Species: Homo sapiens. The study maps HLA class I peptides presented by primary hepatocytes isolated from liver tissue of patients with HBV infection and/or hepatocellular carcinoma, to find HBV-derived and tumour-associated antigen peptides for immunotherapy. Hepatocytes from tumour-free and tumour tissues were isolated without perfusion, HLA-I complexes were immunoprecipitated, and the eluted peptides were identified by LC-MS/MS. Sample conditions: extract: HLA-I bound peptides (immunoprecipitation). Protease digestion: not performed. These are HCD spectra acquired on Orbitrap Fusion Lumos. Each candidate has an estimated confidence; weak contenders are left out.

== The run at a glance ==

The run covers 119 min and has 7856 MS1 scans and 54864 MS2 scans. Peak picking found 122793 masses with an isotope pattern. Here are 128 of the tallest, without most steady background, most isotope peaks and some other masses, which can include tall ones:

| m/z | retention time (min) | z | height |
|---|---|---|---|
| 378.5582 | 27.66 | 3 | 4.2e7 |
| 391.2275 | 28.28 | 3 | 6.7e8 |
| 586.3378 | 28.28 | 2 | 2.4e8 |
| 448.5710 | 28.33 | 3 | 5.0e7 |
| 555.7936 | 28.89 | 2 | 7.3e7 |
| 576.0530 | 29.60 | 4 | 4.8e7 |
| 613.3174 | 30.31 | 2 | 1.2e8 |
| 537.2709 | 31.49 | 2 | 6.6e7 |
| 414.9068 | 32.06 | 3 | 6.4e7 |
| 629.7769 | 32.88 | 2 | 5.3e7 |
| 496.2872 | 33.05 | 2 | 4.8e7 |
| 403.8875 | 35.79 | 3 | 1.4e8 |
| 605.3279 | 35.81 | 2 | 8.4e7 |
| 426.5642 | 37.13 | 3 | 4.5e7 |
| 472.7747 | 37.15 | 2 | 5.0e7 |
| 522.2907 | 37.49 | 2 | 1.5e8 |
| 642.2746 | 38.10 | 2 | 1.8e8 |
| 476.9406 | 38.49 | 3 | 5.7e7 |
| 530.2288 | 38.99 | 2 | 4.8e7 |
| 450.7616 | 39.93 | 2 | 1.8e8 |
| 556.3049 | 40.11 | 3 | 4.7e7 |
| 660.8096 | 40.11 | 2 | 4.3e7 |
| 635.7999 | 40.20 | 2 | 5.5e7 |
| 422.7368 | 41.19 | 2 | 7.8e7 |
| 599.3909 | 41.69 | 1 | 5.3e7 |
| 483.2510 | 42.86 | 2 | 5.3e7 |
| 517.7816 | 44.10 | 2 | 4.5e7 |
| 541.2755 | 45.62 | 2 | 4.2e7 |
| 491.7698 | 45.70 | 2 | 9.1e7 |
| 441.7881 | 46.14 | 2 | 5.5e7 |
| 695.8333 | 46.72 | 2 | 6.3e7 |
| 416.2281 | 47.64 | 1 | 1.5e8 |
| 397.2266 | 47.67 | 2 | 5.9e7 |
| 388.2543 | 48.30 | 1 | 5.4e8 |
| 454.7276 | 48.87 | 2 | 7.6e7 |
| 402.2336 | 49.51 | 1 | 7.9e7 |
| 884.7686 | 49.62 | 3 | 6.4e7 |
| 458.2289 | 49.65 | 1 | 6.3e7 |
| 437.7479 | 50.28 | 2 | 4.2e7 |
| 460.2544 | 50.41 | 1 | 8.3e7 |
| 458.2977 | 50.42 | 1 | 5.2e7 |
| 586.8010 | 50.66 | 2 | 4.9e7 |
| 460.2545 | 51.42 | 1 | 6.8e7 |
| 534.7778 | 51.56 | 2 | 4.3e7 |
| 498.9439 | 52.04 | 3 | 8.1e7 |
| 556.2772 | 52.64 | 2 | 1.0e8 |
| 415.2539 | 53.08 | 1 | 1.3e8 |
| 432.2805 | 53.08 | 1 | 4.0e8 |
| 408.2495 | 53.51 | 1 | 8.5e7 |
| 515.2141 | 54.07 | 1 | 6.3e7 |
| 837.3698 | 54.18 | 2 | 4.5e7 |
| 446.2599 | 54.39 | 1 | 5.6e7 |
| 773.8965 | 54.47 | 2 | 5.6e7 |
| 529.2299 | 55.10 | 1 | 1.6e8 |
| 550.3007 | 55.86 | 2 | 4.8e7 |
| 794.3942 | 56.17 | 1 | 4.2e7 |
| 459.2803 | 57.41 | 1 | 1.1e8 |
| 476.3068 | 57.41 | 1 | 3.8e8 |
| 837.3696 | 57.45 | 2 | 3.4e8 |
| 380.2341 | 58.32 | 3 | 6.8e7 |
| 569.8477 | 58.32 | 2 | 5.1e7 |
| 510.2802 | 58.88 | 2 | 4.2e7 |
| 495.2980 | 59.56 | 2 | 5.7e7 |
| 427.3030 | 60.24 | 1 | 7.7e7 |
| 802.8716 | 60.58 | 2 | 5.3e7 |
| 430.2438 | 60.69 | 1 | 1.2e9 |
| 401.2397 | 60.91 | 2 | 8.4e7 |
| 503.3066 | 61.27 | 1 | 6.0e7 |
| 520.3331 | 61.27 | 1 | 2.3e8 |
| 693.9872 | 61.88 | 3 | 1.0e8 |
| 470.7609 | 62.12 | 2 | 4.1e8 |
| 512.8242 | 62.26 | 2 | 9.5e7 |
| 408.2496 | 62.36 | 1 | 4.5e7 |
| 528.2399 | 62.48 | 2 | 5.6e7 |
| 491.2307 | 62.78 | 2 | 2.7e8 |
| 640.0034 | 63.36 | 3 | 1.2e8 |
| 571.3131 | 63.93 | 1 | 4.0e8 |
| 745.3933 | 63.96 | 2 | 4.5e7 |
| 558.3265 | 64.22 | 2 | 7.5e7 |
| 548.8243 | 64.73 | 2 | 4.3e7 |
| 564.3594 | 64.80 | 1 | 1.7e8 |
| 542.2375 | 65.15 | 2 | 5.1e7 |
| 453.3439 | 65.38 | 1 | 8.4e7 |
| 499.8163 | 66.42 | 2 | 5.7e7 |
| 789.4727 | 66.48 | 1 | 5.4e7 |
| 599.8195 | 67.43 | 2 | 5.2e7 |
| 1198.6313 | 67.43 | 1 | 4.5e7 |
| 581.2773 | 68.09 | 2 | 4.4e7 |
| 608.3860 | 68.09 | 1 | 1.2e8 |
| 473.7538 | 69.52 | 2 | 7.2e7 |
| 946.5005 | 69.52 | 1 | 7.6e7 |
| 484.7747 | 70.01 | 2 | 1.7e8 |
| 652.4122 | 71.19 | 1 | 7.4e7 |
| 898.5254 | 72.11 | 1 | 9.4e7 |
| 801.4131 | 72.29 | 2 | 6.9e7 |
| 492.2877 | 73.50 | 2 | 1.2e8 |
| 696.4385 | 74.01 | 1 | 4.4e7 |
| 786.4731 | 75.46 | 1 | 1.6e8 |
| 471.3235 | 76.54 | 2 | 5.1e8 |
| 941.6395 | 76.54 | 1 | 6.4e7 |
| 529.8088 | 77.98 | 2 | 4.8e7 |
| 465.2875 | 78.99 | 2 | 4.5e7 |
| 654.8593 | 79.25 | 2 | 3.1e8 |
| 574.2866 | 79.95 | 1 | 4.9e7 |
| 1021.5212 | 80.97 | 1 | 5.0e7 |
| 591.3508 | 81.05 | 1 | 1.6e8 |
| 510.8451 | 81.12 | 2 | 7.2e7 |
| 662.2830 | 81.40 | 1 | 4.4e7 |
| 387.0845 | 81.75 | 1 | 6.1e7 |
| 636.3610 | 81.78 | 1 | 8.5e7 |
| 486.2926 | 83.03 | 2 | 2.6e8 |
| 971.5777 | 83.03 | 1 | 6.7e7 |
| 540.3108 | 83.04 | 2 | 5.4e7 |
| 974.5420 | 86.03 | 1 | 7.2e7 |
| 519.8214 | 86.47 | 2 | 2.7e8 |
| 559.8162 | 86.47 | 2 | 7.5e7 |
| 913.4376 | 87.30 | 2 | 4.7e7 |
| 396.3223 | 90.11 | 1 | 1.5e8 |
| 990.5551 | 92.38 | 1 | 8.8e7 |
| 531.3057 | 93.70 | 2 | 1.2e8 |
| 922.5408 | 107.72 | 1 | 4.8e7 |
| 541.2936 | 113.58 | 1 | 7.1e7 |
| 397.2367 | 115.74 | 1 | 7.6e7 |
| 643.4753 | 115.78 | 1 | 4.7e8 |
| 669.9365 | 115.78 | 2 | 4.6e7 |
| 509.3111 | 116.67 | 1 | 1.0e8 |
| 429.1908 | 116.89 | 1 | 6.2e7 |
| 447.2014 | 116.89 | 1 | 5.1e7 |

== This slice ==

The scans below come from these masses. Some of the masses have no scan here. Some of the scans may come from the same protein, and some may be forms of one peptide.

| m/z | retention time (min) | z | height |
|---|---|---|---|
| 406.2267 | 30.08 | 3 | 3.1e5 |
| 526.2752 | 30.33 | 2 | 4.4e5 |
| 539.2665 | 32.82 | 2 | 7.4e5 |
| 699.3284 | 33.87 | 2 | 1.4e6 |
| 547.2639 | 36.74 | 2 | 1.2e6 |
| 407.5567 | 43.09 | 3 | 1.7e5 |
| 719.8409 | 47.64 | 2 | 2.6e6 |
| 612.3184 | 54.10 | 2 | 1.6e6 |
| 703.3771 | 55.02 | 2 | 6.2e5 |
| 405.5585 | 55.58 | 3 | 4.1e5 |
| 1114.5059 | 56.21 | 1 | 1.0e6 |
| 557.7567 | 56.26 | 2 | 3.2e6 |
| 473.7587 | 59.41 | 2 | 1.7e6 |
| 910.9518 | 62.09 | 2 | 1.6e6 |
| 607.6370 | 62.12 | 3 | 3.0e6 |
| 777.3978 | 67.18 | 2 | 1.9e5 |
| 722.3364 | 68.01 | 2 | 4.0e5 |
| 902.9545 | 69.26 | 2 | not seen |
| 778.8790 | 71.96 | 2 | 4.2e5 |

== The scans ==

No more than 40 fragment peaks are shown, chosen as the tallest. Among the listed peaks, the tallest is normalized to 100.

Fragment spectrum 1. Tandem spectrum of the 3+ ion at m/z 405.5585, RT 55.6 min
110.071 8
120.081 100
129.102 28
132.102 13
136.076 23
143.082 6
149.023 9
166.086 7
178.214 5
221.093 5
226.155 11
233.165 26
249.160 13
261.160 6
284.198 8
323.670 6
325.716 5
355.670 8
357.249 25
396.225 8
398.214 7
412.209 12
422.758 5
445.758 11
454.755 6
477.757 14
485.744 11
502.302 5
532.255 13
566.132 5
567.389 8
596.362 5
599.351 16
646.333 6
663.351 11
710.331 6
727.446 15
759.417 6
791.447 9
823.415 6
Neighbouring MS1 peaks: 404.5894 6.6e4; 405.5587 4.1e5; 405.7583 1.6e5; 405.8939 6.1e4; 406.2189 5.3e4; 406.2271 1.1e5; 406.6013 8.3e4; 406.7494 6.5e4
Putative peptide: FLYKM[+15.9949]RDIL, high
Fragment ions:
110.071 8 ?
120.081 100 F immonium
129.102 28 ?
132.102 13 y1
136.076 23 Y immonium
143.082 6 ?
149.023 9 ?
166.086 7 ?
178.214 5 ?
221.093 5 ?
226.155 11 ?
233.165 26 a2
249.160 13 ?
261.160 6 b2
284.198 8 ?
323.670 6 ?
325.716 5 ?
355.670 8 ?
357.249 25 ?
396.225 8 y6++
398.214 7 ?
412.209 12 ?
422.758 5 ?
445.758 11 y7-CH4SO++
454.755 6 ?
477.757 14 y7++
485.744 11 b7++
502.302 5 ?
532.255 13 int(M[+15.9949]RDI)
566.132 5 ?
567.389 8 ?
596.362 5 ?
599.351 16 y5-CH4SO
646.333 6 ?
663.351 11 y5
710.331 6 ?
727.446 15 y6-CH4SO
759.417 6 ?
791.447 9 y6
823.415 6 ?

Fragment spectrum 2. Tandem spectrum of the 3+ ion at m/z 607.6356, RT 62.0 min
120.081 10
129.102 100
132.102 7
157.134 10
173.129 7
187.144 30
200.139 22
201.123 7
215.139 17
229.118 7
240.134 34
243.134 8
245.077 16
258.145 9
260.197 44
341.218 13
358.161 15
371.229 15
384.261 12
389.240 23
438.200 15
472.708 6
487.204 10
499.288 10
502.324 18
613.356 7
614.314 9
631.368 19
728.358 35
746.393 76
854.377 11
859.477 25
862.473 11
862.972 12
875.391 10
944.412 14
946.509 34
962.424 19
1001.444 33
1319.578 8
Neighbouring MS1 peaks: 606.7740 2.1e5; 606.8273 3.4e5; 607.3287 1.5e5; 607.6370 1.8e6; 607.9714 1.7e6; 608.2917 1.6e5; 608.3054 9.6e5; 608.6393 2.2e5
Putative peptide: AKAIDDNM[+15.9949]SLDEIEKL, high
Fragment ions:
120.081 10 ?
129.102 100 ?
132.102 7 y1
157.134 10 ?
173.129 7 int(SL-CO)
187.144 30 ?
200.139 22 b2
201.123 7 int(SL)
215.139 17 int(EI-CO)
229.118 7 int(ID)
240.134 34 int(EK-H2O)
243.134 8 int(EI)
245.077 16 int(DE)
258.145 9 int(EK)
260.197 44 y2
341.218 13 ?
358.161 15 int(LDE)
371.229 15 y3-H2O
384.261 12 b4
389.240 23 y3
438.200 15 b8++
472.708 6 b9-H2O++
487.204 10 int(DEIE)
499.288 10 b5
502.324 18 y4
613.356 7 y5-H2O
614.314 9 b6
631.368 19 y5
728.358 35 b7
746.393 76 y6
854.377 11 ?
859.477 25 y7
862.473 11 ?
862.972 12 ?
875.391 10 b8
944.412 14 b9-H2O
946.509 34 y8
962.424 19 b9
1001.444 33 ?
1319.578 8 b12

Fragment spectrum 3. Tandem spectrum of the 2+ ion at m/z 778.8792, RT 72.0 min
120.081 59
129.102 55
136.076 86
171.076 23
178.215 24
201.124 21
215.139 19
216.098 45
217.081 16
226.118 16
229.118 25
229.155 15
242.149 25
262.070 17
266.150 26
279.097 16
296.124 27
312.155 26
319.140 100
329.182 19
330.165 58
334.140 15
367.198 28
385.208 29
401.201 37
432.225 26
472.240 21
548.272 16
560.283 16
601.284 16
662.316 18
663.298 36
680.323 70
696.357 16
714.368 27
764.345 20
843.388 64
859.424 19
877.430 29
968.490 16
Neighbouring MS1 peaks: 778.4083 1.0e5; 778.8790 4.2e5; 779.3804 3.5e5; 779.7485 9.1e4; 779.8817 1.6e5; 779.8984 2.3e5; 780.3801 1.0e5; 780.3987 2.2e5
Putative peptide: IDTLAAEYPSVTNY, fairly high
Fragment ions:
120.081 59 ?
129.102 55 ?
136.076 86 Y immonium
171.076 23 ?
178.215 24 ?
201.124 21 a2
215.139 19 int(TL)
216.098 45 int(TN)
217.081 16 int(DT)
226.118 16 ?
229.118 25 b2
229.155 15 ?
242.149 25 ?
262.070 17 ?
266.150 26 ?
279.097 16 y2-NH3
296.124 27 y2
312.155 26 b3-H2O
319.140 100 ?
329.182 19 ?
330.165 58 b3
334.140 15 ?
367.198 28 ?
385.208 29 int(LAAE)
401.201 37 int(DTLA)
432.225 26 ?
472.240 21 ?
548.272 16 ?
560.283 16 ?
601.284 16 ?
662.316 18 y6-H2O
663.298 36 y6-NH3
680.323 70 y6
696.357 16 b7-H2O
714.368 27 b7
764.345 20 ?
843.388 64 y7
859.424 19 b8-H2O
877.430 29 b8
968.490 16 ?

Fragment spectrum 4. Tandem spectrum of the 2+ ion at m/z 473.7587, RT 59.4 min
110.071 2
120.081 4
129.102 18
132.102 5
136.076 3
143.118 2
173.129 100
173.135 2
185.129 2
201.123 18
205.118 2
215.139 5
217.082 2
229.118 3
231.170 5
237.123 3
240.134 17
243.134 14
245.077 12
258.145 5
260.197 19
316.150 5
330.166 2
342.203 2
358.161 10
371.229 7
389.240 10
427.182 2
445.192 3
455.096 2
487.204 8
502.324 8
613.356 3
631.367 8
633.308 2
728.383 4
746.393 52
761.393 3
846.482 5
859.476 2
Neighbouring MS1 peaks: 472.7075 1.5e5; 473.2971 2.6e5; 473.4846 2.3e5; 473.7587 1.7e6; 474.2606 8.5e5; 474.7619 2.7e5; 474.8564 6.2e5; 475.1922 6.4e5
Against scan 2, this peptide measures about 874.38 Da lighter. Recurring here: that scan's y1, y2, y3, y4, y5, y6 and y7. Moved by the same mass: that scan's b12 to 445.19 (b4 here).
Putative peptide: SLDEIEKL, high
Fragment ions:
110.071 2 ?
120.081 4 ?
129.102 18 ?
132.102 5 y1
136.076 3 ?
143.118 2 ?
173.129 100 a2
173.135 2 ?
185.129 2 ?
201.123 18 b2
205.118 2 ?
215.139 5 int(EI-CO)
217.082 2 int(DE-CO)
229.118 3 int(LD)
231.170 5 ?
237.123 3 ?
240.134 17 int(EK-H2O)
243.134 14 int(EI)
245.077 12 int(DE)
258.145 5 int(EK)
260.197 19 y2
316.150 5 b3
330.166 2 ?
342.203 2 ?
358.161 10 int(LDE)
371.229 7 y3-H2O
389.240 10 y3
427.182 2 b4-H2O
445.192 3 b4
455.096 2 ?
487.204 8 int(DEIE)
502.324 8 y4
613.356 3 y5-H2O
631.367 8 y5
633.308 2 ?
728.383 4 y6-H2O
746.393 52 y6
761.393 3 ?
846.482 5 ?
859.476 2 y7

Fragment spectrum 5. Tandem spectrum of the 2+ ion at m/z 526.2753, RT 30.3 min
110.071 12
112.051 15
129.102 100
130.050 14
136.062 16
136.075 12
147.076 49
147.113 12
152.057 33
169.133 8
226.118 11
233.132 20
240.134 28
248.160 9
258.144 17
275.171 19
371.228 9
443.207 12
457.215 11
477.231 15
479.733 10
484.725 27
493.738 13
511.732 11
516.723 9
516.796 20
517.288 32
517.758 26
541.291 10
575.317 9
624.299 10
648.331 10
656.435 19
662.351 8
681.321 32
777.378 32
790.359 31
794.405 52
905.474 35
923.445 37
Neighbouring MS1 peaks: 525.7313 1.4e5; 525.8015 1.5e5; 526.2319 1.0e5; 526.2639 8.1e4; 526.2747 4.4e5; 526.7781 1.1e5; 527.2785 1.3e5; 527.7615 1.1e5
Putative peptide: KEIGFSDKQ, high
Fragment ions:
110.071 12 ?
112.051 15 ?
129.102 100 ?
130.050 14 y1-NH3
136.062 16 ?
136.075 12 ?
147.076 49 y1
147.113 12 ?
152.057 33 ?
169.133 8 ?
226.118 11 ?
233.132 20 ?
240.134 28 b2-H2O
248.160 9 ?
258.144 17 b2
275.171 19 y2
371.228 9 b3
443.207 12 ?
457.215 11 ?
477.231 15 y4
479.733 10 ?
484.725 27 ?
493.738 13 ?
511.732 11 ?
516.723 9 ?
516.796 20 ?
517.288 32 ?
517.758 26 precursor-NH3++
541.291 10 ?
575.317 9 b5
624.299 10 y5
648.331 10 ?
656.435 19 ?
662.351 8 b6
681.321 32 y6
777.378 32 b7
790.359 31 ?
794.405 52 y7
905.474 35 b8
923.445 37 y8

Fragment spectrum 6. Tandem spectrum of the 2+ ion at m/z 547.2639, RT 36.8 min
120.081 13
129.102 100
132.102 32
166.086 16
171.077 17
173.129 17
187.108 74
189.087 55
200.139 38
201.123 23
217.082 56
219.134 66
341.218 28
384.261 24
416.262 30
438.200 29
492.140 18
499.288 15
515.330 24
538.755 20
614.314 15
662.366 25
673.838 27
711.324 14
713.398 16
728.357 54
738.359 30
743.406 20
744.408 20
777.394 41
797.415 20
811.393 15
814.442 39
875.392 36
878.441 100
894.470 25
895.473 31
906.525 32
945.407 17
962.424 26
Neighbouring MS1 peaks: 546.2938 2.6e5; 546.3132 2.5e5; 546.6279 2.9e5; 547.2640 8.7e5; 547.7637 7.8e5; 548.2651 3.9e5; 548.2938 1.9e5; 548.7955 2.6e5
Relative to scan 2, this peptide measures about 727.37 Da lighter. Shared peaks include scan 2's b4, b5, b6, b7, b8, b8++, b9 and y1. Moved by the same mass: scan 2's y8 to 219.13 (y2 here).
Putative peptide: AKAIDDNM[+15.9949]SL, high
Fragment ions:
120.081 13 ?
129.102 100 ?
132.102 32 y1
166.086 16 ?
171.077 17 ?
173.129 17 ?
187.108 74 ?
189.087 55 ?
200.139 38 b2
201.123 23 y2-H2O
217.082 56 ?
219.134 66 y2
341.218 28 ?
384.261 24 b4
416.262 30 ?
438.200 29 b8++
492.140 18 int(DDNM[+15.9949])
499.288 15 b5
515.330 24 ?
538.755 20 precursor-NH3++
614.314 15 b6
662.366 25 ?
673.838 27 ?
711.324 14 b7-NH3
713.398 16 ?
728.357 54 b7
738.359 30 ?
743.406 20 ?
744.408 20 ?
777.394 41 ?
797.415 20 ?
811.393 15 b8-CH4SO
814.442 39 ?
875.392 36 b8
878.441 100 ?
894.470 25 ?
895.473 31 ?
906.525 32 ?
945.407 17 b9-NH3
962.424 26 b9
Apparently also in the isolation window: SETDM[+15.9949]VRQI/2 at m/z 547.76, with b2 217.08, y3 416.26, y4 515.33, y5 662.37, y6 777.39, y7 878.44

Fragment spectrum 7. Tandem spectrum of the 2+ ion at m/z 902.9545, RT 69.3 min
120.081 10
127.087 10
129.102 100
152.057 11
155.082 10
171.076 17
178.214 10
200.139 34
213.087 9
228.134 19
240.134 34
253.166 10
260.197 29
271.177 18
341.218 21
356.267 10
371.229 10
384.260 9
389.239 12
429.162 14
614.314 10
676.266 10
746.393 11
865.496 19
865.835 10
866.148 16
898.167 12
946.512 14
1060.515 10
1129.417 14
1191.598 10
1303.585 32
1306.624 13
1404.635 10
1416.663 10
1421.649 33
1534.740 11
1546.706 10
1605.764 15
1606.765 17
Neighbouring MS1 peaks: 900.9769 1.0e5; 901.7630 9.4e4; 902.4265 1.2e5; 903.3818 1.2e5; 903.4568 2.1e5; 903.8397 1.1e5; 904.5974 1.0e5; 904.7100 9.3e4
Relative to scan 2, the neutral mass is about 15.99 Da lighter. Recurring here: scan 2's b2, b4, b6, y2, y3, y6 and y8. Moved by the same mass: scan 2's b12 to 1303.59.
Putative peptide: AKAIDDNMSLDEIEKL, high
Fragment ions:
120.081 10 ?
127.087 10 ?
129.102 100 ?
152.057 11 ?
155.082 10 ?
171.076 17 ?
178.214 10 ?
200.139 34 b2
213.087 9 ?
228.134 19 ?
240.134 34 ?
253.166 10 b3-H2O
260.197 29 y2
271.177 18 b3
341.218 21 ?
356.267 10 a4
371.229 10 y3-H2O
384.260 9 b4
389.239 12 y3
429.162 14 ?
614.314 10 b6
676.266 10 ?
746.393 11 y6
865.496 19 ?
865.835 10 ?
866.148 16 ?
898.167 12 ?
946.512 14 y8
1060.515 10 y9-NH3
1129.417 14 ?
1191.598 10 y10
1303.585 32 b12
1306.624 13 y11
1404.635 10 ?
1416.663 10 b13
1421.649 33 y12
1534.740 11 y13
1546.706 10 ?
1605.764 15 y14
1606.765 17 y14 M+1

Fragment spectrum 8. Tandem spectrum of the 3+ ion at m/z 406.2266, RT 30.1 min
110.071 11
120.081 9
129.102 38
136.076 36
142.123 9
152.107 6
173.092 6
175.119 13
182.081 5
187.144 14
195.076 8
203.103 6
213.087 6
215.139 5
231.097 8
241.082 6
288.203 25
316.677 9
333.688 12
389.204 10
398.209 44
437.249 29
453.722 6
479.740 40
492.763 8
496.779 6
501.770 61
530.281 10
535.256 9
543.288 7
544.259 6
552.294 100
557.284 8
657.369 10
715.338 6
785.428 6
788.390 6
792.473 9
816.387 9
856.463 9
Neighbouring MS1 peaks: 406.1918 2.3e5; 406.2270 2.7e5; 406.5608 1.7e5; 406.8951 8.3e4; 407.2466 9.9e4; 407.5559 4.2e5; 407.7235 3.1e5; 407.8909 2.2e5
Putative peptide: LTEAQTRELR, high
Fragment ions:
110.071 11 ?
120.081 9 ?
129.102 38 ?
136.076 36 ?
142.123 9 ?
152.107 6 ?
173.092 6 ?
175.119 13 y1
182.081 5 ?
187.144 14 a2
195.076 8 ?
203.103 6 int(TE-CO)
213.087 6 int(TE-H2O)
215.139 5 b2
231.097 8 int(TE)
241.082 6 ?
288.203 25 y2
316.677 9 ?
333.688 12 ?
389.204 10 ?
398.209 44 ?
437.249 29 y7++
453.722 6 ?
479.740 40 ?
492.763 8 y8-H2O++
496.779 6 ?
501.770 61 y8++
530.281 10 ?
535.256 9 ?
543.288 7 y9-H2O++
544.259 6 ?
552.294 100 y9++
557.284 8 ?
657.369 10 y5-NH3
715.338 6 ?
785.428 6 y6-NH3
788.390 6 ?
792.473 9 ?
816.387 9 ?
856.463 9 y7-NH3

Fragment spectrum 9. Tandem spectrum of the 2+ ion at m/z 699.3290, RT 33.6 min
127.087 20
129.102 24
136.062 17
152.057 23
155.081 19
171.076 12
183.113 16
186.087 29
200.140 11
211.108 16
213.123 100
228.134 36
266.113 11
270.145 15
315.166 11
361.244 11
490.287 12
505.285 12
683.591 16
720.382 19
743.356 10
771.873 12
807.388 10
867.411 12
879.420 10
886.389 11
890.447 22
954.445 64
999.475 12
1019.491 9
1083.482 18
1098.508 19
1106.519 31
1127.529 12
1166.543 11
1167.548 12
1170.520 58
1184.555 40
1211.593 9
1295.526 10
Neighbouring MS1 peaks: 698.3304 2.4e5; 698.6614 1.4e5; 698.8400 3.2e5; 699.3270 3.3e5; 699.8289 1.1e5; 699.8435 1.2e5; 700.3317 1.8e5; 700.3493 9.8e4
Putative peptide: LNSESM[+15.9949]TEETLK, high
Fragment ions:
127.087 20 ?
129.102 24 y1-H2O
136.062 17 ?
152.057 23 ?
155.081 19 ?
171.076 12 ?
183.113 16 ?
186.087 29 ?
200.140 11 a2
211.108 16 b2-NH3
213.123 100 ?
228.134 36 b2
266.113 11 ?
270.145 15 ?
315.166 11 b3
361.244 11 y3
490.287 12 y4
505.285 12 ?
683.591 16 ?
720.382 19 y6
743.356 10 ?
771.873 12 ?
807.388 10 ?
867.411 12 y7
879.420 10 ?
886.389 11 ?
890.447 22 y8-CH4SO
954.445 64 y8
999.475 12 ?
1019.491 9 y9-CH4SO
1083.482 18 y9
1098.508 19 ?
1106.519 31 y10-CH4SO
1127.529 12 ?
1166.543 11 ?
1167.548 12 ?
1170.520 58 y10
1184.555 40 ?
1211.593 9 ?
1295.526 10 ?

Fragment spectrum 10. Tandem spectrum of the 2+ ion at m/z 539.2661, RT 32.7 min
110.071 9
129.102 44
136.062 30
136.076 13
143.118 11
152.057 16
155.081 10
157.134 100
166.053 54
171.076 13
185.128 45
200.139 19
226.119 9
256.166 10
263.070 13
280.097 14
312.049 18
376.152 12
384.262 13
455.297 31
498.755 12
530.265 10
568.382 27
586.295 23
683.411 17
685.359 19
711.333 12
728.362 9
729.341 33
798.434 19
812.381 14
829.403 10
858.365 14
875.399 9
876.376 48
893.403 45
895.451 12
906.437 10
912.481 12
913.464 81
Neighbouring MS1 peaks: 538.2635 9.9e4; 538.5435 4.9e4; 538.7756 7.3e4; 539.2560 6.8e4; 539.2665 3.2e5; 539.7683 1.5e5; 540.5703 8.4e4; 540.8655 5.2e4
Putative peptide: AIAKAIDDNM[+15.9949], high
Fragment ions:
110.071 9 ?
129.102 44 ?
136.062 30 ?
136.076 13 ?
143.118 11 ?
152.057 16 ?
155.081 10 ?
157.134 100 a2
166.053 54 y1
171.076 13 ?
185.128 45 b2
200.139 19 int(AK)
226.119 9 ?
256.166 10 b3
263.070 13 y2-NH3
280.097 14 y2
312.049 18 ?
376.152 12 ?
384.262 13 b4
455.297 31 b5
498.755 12 ?
530.265 10 precursor-H2O++
568.382 27 b6
586.295 23 ?
683.411 17 b7
685.359 19 ?
711.333 12 ?
728.362 9 ?
729.341 33 ?
798.434 19 b8
812.381 14 ?
829.403 10 y8-CH4SO
858.365 14 ?
875.399 9 y8-H2O
876.376 48 y8-NH3
893.403 45 y8
895.451 12 b9-NH3
906.437 10 ?
912.481 12 b9
913.464 81 ?

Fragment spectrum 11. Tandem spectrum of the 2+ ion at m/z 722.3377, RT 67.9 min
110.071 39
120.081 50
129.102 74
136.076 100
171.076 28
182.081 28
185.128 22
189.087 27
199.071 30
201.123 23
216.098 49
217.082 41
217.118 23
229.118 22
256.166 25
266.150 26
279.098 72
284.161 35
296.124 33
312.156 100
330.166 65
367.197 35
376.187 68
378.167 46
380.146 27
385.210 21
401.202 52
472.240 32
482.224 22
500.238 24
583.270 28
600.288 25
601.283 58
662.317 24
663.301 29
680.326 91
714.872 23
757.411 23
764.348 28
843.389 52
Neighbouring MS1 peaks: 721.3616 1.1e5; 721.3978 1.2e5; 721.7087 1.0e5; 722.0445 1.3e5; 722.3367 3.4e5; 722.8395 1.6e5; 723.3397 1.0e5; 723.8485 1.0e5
Relative to scan 3, this peptide measures about 113.08 Da lighter. Shared peaks include scan 3's y2, y6 and y7. Moved by the same mass: scan 3's b3 to 217.08 (b2 here), b7 to 601.28 (b6 here), b8 to 764.35 (b7 here).
Putative peptide: DTLAAEYPSVTNY, high
Fragment ions:
110.071 39 ?
120.081 50 ?
129.102 74 ?
136.076 100 Y immonium
171.076 28 ?
182.081 28 y1
185.128 22 int(LA)
189.087 27 a2
199.071 30 b2-H2O
201.123 23 int(VT)
216.098 49 int(TN)
217.082 41 b2
217.118 23 ?
229.118 22 ?
256.166 25 int(LAA)
266.150 26 int(PSV-H2O)
279.098 72 y2-NH3
284.161 35 int(PSV)
296.124 33 y2
312.156 100 b3-H2O
330.166 65 b3
367.197 35 ?
376.187 68 ?
378.167 46 ?
380.146 27 y3-NH3
385.210 21 int(LAAE)
401.202 52 b4
472.240 32 b5
482.224 22 ?
500.238 24 ?
583.270 28 y5
600.288 25 ?
601.283 58 b6
662.317 24 y6-H2O
663.301 29 y6-NH3
680.326 91 y6
714.872 23 ?
757.411 23 ?
764.348 28 b7
843.389 52 y7

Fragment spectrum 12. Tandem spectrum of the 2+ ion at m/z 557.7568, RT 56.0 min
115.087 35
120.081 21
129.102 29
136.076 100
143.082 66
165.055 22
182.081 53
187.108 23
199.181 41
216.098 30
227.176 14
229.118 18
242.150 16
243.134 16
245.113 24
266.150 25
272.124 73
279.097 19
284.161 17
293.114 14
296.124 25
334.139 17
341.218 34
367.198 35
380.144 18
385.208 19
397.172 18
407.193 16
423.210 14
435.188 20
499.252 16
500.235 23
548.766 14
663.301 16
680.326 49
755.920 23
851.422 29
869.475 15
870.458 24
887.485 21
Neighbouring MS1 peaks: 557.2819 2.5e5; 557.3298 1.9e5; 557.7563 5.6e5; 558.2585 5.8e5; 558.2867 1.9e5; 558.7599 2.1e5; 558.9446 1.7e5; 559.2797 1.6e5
Relative to scan 11, this peptide measures about 329.16 Da lighter. The peaks in common include that scan's y1, y2 and y6. Shifted by that mass: scan 11's b5 to 143.08 (b2 here), b6 to 272.12 (b3 here), b7 to 435.19 (b4 here).
Putative peptide: AAEYPSVTNY, high
Fragment ions:
115.087 35 a2
120.081 21 ?
129.102 29 ?
136.076 100 Y immonium
143.082 66 b2
165.055 22 ?
182.081 53 y1
187.108 23 int(SV)
199.181 41 ?
216.098 30 int(TN)
227.176 14 ?
229.118 18 ?
242.150 16 ?
243.134 16 ?
245.113 24 ?
266.150 25 int(PSV-H2O)
272.124 73 b3
279.097 19 y2-NH3
284.161 17 int(PSV)
293.114 14 int(EY)
296.124 25 y2
334.139 17 ?
341.218 34 ?
367.198 35 ?
380.144 18 y3-NH3
385.208 19 int(PSVT)
397.172 18 y3
407.193 16 a4
423.210 14 ?
435.188 20 b4
499.252 16 int(PSVTN)
500.235 23 ?
548.766 14 ?
663.301 16 y6-NH3
680.326 49 y6
755.920 23 ?
851.422 29 ?
869.475 15 ?
870.458 24 ?
887.485 21 ?

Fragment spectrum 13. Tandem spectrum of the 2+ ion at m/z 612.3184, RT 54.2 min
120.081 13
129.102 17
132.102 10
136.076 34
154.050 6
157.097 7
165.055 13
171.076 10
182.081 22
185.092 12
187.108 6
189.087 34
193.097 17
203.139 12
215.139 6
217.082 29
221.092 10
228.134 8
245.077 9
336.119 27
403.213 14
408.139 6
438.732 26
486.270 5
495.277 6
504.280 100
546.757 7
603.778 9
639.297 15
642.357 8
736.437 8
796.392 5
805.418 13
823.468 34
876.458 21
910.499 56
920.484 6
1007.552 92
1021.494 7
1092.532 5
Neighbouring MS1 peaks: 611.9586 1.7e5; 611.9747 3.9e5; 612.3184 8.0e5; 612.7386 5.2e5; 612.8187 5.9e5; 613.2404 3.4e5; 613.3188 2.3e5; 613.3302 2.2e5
Putative peptide: SEPSSTRIYAI, high
Fragment ions:
120.081 13 ?
129.102 17 ?
132.102 10 y1
136.076 34 Y immonium
154.050 6 ?
157.097 7 int(PS-CO)
165.055 13 ?
171.076 10 ?
182.081 22 ?
185.092 12 int(PS)
187.108 6 ?
189.087 34 a2
193.097 17 ?
203.139 12 y2
215.139 6 ?
217.082 29 b2
221.092 10 ?
228.134 8 ?
245.077 9 ?
336.119 27 ?
403.213 14 ?
408.139 6 ?
438.732 26 ?
486.270 5 ?
495.277 6 y9-H2O++
504.280 100 y9++
546.757 7 ?
603.778 9 ?
639.297 15 ?
642.357 8 int(PSSTRI)
736.437 8 y6
796.392 5 ?
805.418 13 ?
823.468 34 y7
876.458 21 ?
910.499 56 y8
920.484 6 ?
1007.552 92 y9
1021.494 7 b9
1092.532 5 b10

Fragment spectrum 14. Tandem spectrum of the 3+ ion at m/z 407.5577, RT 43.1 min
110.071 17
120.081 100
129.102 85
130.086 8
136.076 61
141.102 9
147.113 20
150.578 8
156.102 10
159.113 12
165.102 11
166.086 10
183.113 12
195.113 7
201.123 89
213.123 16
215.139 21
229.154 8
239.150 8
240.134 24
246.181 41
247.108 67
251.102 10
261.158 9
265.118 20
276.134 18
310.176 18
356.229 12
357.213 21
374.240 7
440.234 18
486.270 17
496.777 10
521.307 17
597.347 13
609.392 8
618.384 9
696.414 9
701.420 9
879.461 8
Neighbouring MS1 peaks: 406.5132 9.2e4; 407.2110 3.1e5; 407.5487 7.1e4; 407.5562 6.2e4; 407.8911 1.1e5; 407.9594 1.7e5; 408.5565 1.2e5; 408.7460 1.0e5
Putative peptide: DILNM[+15.9949]EKTLK, fairly high
Fragment ions:
110.071 17 ?
120.081 100 ?
129.102 85 y1-H2O
130.086 8 y1-NH3
136.076 61 ?
141.102 9 ?
147.113 20 y1
150.578 8 ?
156.102 10 ?
159.113 12 ?
165.102 11 ?
166.086 10 ?
183.113 12 ?
195.113 7 ?
201.123 89 a2
213.123 16 ?
215.139 21 ?
229.154 8 ?
239.150 8 ?
240.134 24 ?
246.181 41 ?
247.108 67 ?
251.102 10 ?
261.158 9 ?
265.118 20 ?
276.134 18 ?
310.176 18 ?
356.229 12 ?
357.213 21 ?
374.240 7 ?
440.234 18 y7++
486.270 17 ?
496.777 10 y8++
521.307 17 ?
597.347 13 ?
609.392 8 ?
618.384 9 y5
696.414 9 ?
701.420 9 y6-CH4SO
879.461 8 y7

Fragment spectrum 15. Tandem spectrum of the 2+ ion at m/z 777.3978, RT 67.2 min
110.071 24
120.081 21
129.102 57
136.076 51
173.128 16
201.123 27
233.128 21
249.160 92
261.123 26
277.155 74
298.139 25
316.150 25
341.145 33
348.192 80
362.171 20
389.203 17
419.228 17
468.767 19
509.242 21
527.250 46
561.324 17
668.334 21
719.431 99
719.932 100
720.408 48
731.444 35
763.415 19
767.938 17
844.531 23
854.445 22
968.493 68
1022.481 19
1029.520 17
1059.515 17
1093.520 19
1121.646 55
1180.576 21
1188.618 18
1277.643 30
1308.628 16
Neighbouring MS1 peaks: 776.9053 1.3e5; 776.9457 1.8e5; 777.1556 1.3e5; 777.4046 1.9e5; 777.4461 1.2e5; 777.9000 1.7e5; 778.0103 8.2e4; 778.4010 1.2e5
Compared with scan 6, this peptide measures about 460.27 Da heavier. Shifted by that mass, divided by the ion's charge: that scan's b4 to 844.53 (b8 here), b7 to 1188.62 (b11 here), b8++ to 668.33 (b12++ here).
Putative peptide: IYAIAKAIDDNM[+15.9949]SL, high
Fragment ions:
110.071 24 ?
120.081 21 ?
129.102 57 ?
136.076 51 Y immonium
173.128 16 ?
201.123 27 y2-H2O
233.128 21 ?
249.160 92 a2
261.123 26 ?
277.155 74 b2
298.139 25 ?
316.150 25 ?
341.145 33 ?
348.192 80 b3
362.171 20 ?
389.203 17 ?
419.228 17 int(YAIA)
468.767 19 ?
509.242 21 ?
527.250 46 ?
561.324 17 ?
668.334 21 b12++
719.431 99 ?
719.932 100 ?
720.408 48 ?
731.444 35 b7
763.415 19 ?
767.938 17 ?
844.531 23 b8
854.445 22 ?
968.493 68 ?
1022.481 19 y9
1029.520 17 y10-CH4SO
1059.515 17 ?
1093.520 19 y10
1121.646 55 ?
1180.576 21 ?
1188.618 18 b11
1277.643 30 y12
1308.628 16 ?

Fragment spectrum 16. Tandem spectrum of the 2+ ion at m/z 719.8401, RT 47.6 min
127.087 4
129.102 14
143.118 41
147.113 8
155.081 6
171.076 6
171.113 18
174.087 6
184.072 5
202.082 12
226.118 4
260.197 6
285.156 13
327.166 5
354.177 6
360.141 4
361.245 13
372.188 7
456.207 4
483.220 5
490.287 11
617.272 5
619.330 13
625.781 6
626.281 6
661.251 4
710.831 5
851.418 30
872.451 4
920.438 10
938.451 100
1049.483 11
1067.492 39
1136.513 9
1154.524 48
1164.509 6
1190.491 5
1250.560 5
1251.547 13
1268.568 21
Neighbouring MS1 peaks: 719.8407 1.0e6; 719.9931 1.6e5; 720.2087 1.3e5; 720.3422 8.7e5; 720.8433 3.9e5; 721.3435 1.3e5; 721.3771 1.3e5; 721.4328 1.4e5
Putative peptide: GLNSESMTEETLK, high
Fragment ions:
127.087 4 ?
129.102 14 y1-H2O
143.118 41 a2
147.113 8 y1
155.081 6 ?
171.076 6 ?
171.113 18 b2
174.087 6 int(NS-CO)
184.072 5 int(NS-H2O)
202.082 12 int(NS)
226.118 4 ?
260.197 6 y2
285.156 13 b3
327.166 5 ?
354.177 6 b4-H2O
360.141 4 int(TEE)
361.245 13 y3
372.188 7 b4
456.207 4 ?
483.220 5 b5-H2O
490.287 11 y4
617.272 5 ?
619.330 13 y5
625.781 6 y11-H2O++
626.281 6 y11-H2O++ M+1
661.251 4 ?
710.831 5 precursor-H2O++
851.418 30 y7
872.451 4 ?
920.438 10 y8-H2O
938.451 100 y8
1049.483 11 y9-H2O
1067.492 39 y9
1136.513 9 y10-H2O
1154.524 48 y10
1164.509 6 ?
1190.491 5 ?
1250.560 5 y11-H2O
1251.547 13 y11-NH3
1268.568 21 y11

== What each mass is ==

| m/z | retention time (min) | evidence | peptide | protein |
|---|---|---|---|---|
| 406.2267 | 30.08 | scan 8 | LTEAQTRELR | CPS1 |
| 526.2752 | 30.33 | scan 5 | KEIGFSDKQ | CPS1 |
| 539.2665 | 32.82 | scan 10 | AIAKAIDDNM[+15.9949] | CPS1 |
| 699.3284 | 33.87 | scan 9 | LNSESM[+15.9949]TEETLK | CPS1 |
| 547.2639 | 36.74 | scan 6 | AKAIDDNM[+15.9949]SL | CPS1 |
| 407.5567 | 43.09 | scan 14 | DILNM[+15.9949]EKTLK | CPS1 |
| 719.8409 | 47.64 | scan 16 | GLNSESMTEETLK | CPS1 |
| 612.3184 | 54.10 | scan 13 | SEPSSTRIYAI | CPS1 |
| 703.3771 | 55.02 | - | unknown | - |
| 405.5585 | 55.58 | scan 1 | FLYKM[+15.9949]RDIL | CPS1 |
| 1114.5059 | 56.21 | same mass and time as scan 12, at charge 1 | AAEYPSVTNY | CPS1 |
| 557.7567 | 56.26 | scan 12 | AAEYPSVTNY | CPS1 |
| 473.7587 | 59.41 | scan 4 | SLDEIEKL | CPS1 |
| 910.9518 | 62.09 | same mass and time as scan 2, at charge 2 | AKAIDDNM[+15.9949]SLDEIEKL | CPS1 |
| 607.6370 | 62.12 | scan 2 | AKAIDDNM[+15.9949]SLDEIEKL | CPS1 |
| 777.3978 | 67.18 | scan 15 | IYAIAKAIDDNM[+15.9949]SL | CPS1 |
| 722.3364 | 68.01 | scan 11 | DTLAAEYPSVTNY | CPS1 |
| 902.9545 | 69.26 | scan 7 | AKAIDDNMSLDEIEKL | CPS1 |
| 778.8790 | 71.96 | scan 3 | IDTLAAEYPSVTNY | CPS1 |

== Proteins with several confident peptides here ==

- Scans 1, 2, 3, 4, 5, 6, 7, 8, 9, 10, 11, 12, 13, 14, 15 and 16: 15 peptides of Carbamoyl-phosphate synthase [ammonia], mitochondrial (CPS1, P31327). These scans cover residues 844-870, 877-905, 908-916, 923-932 and 944-957 of its 1500 residues.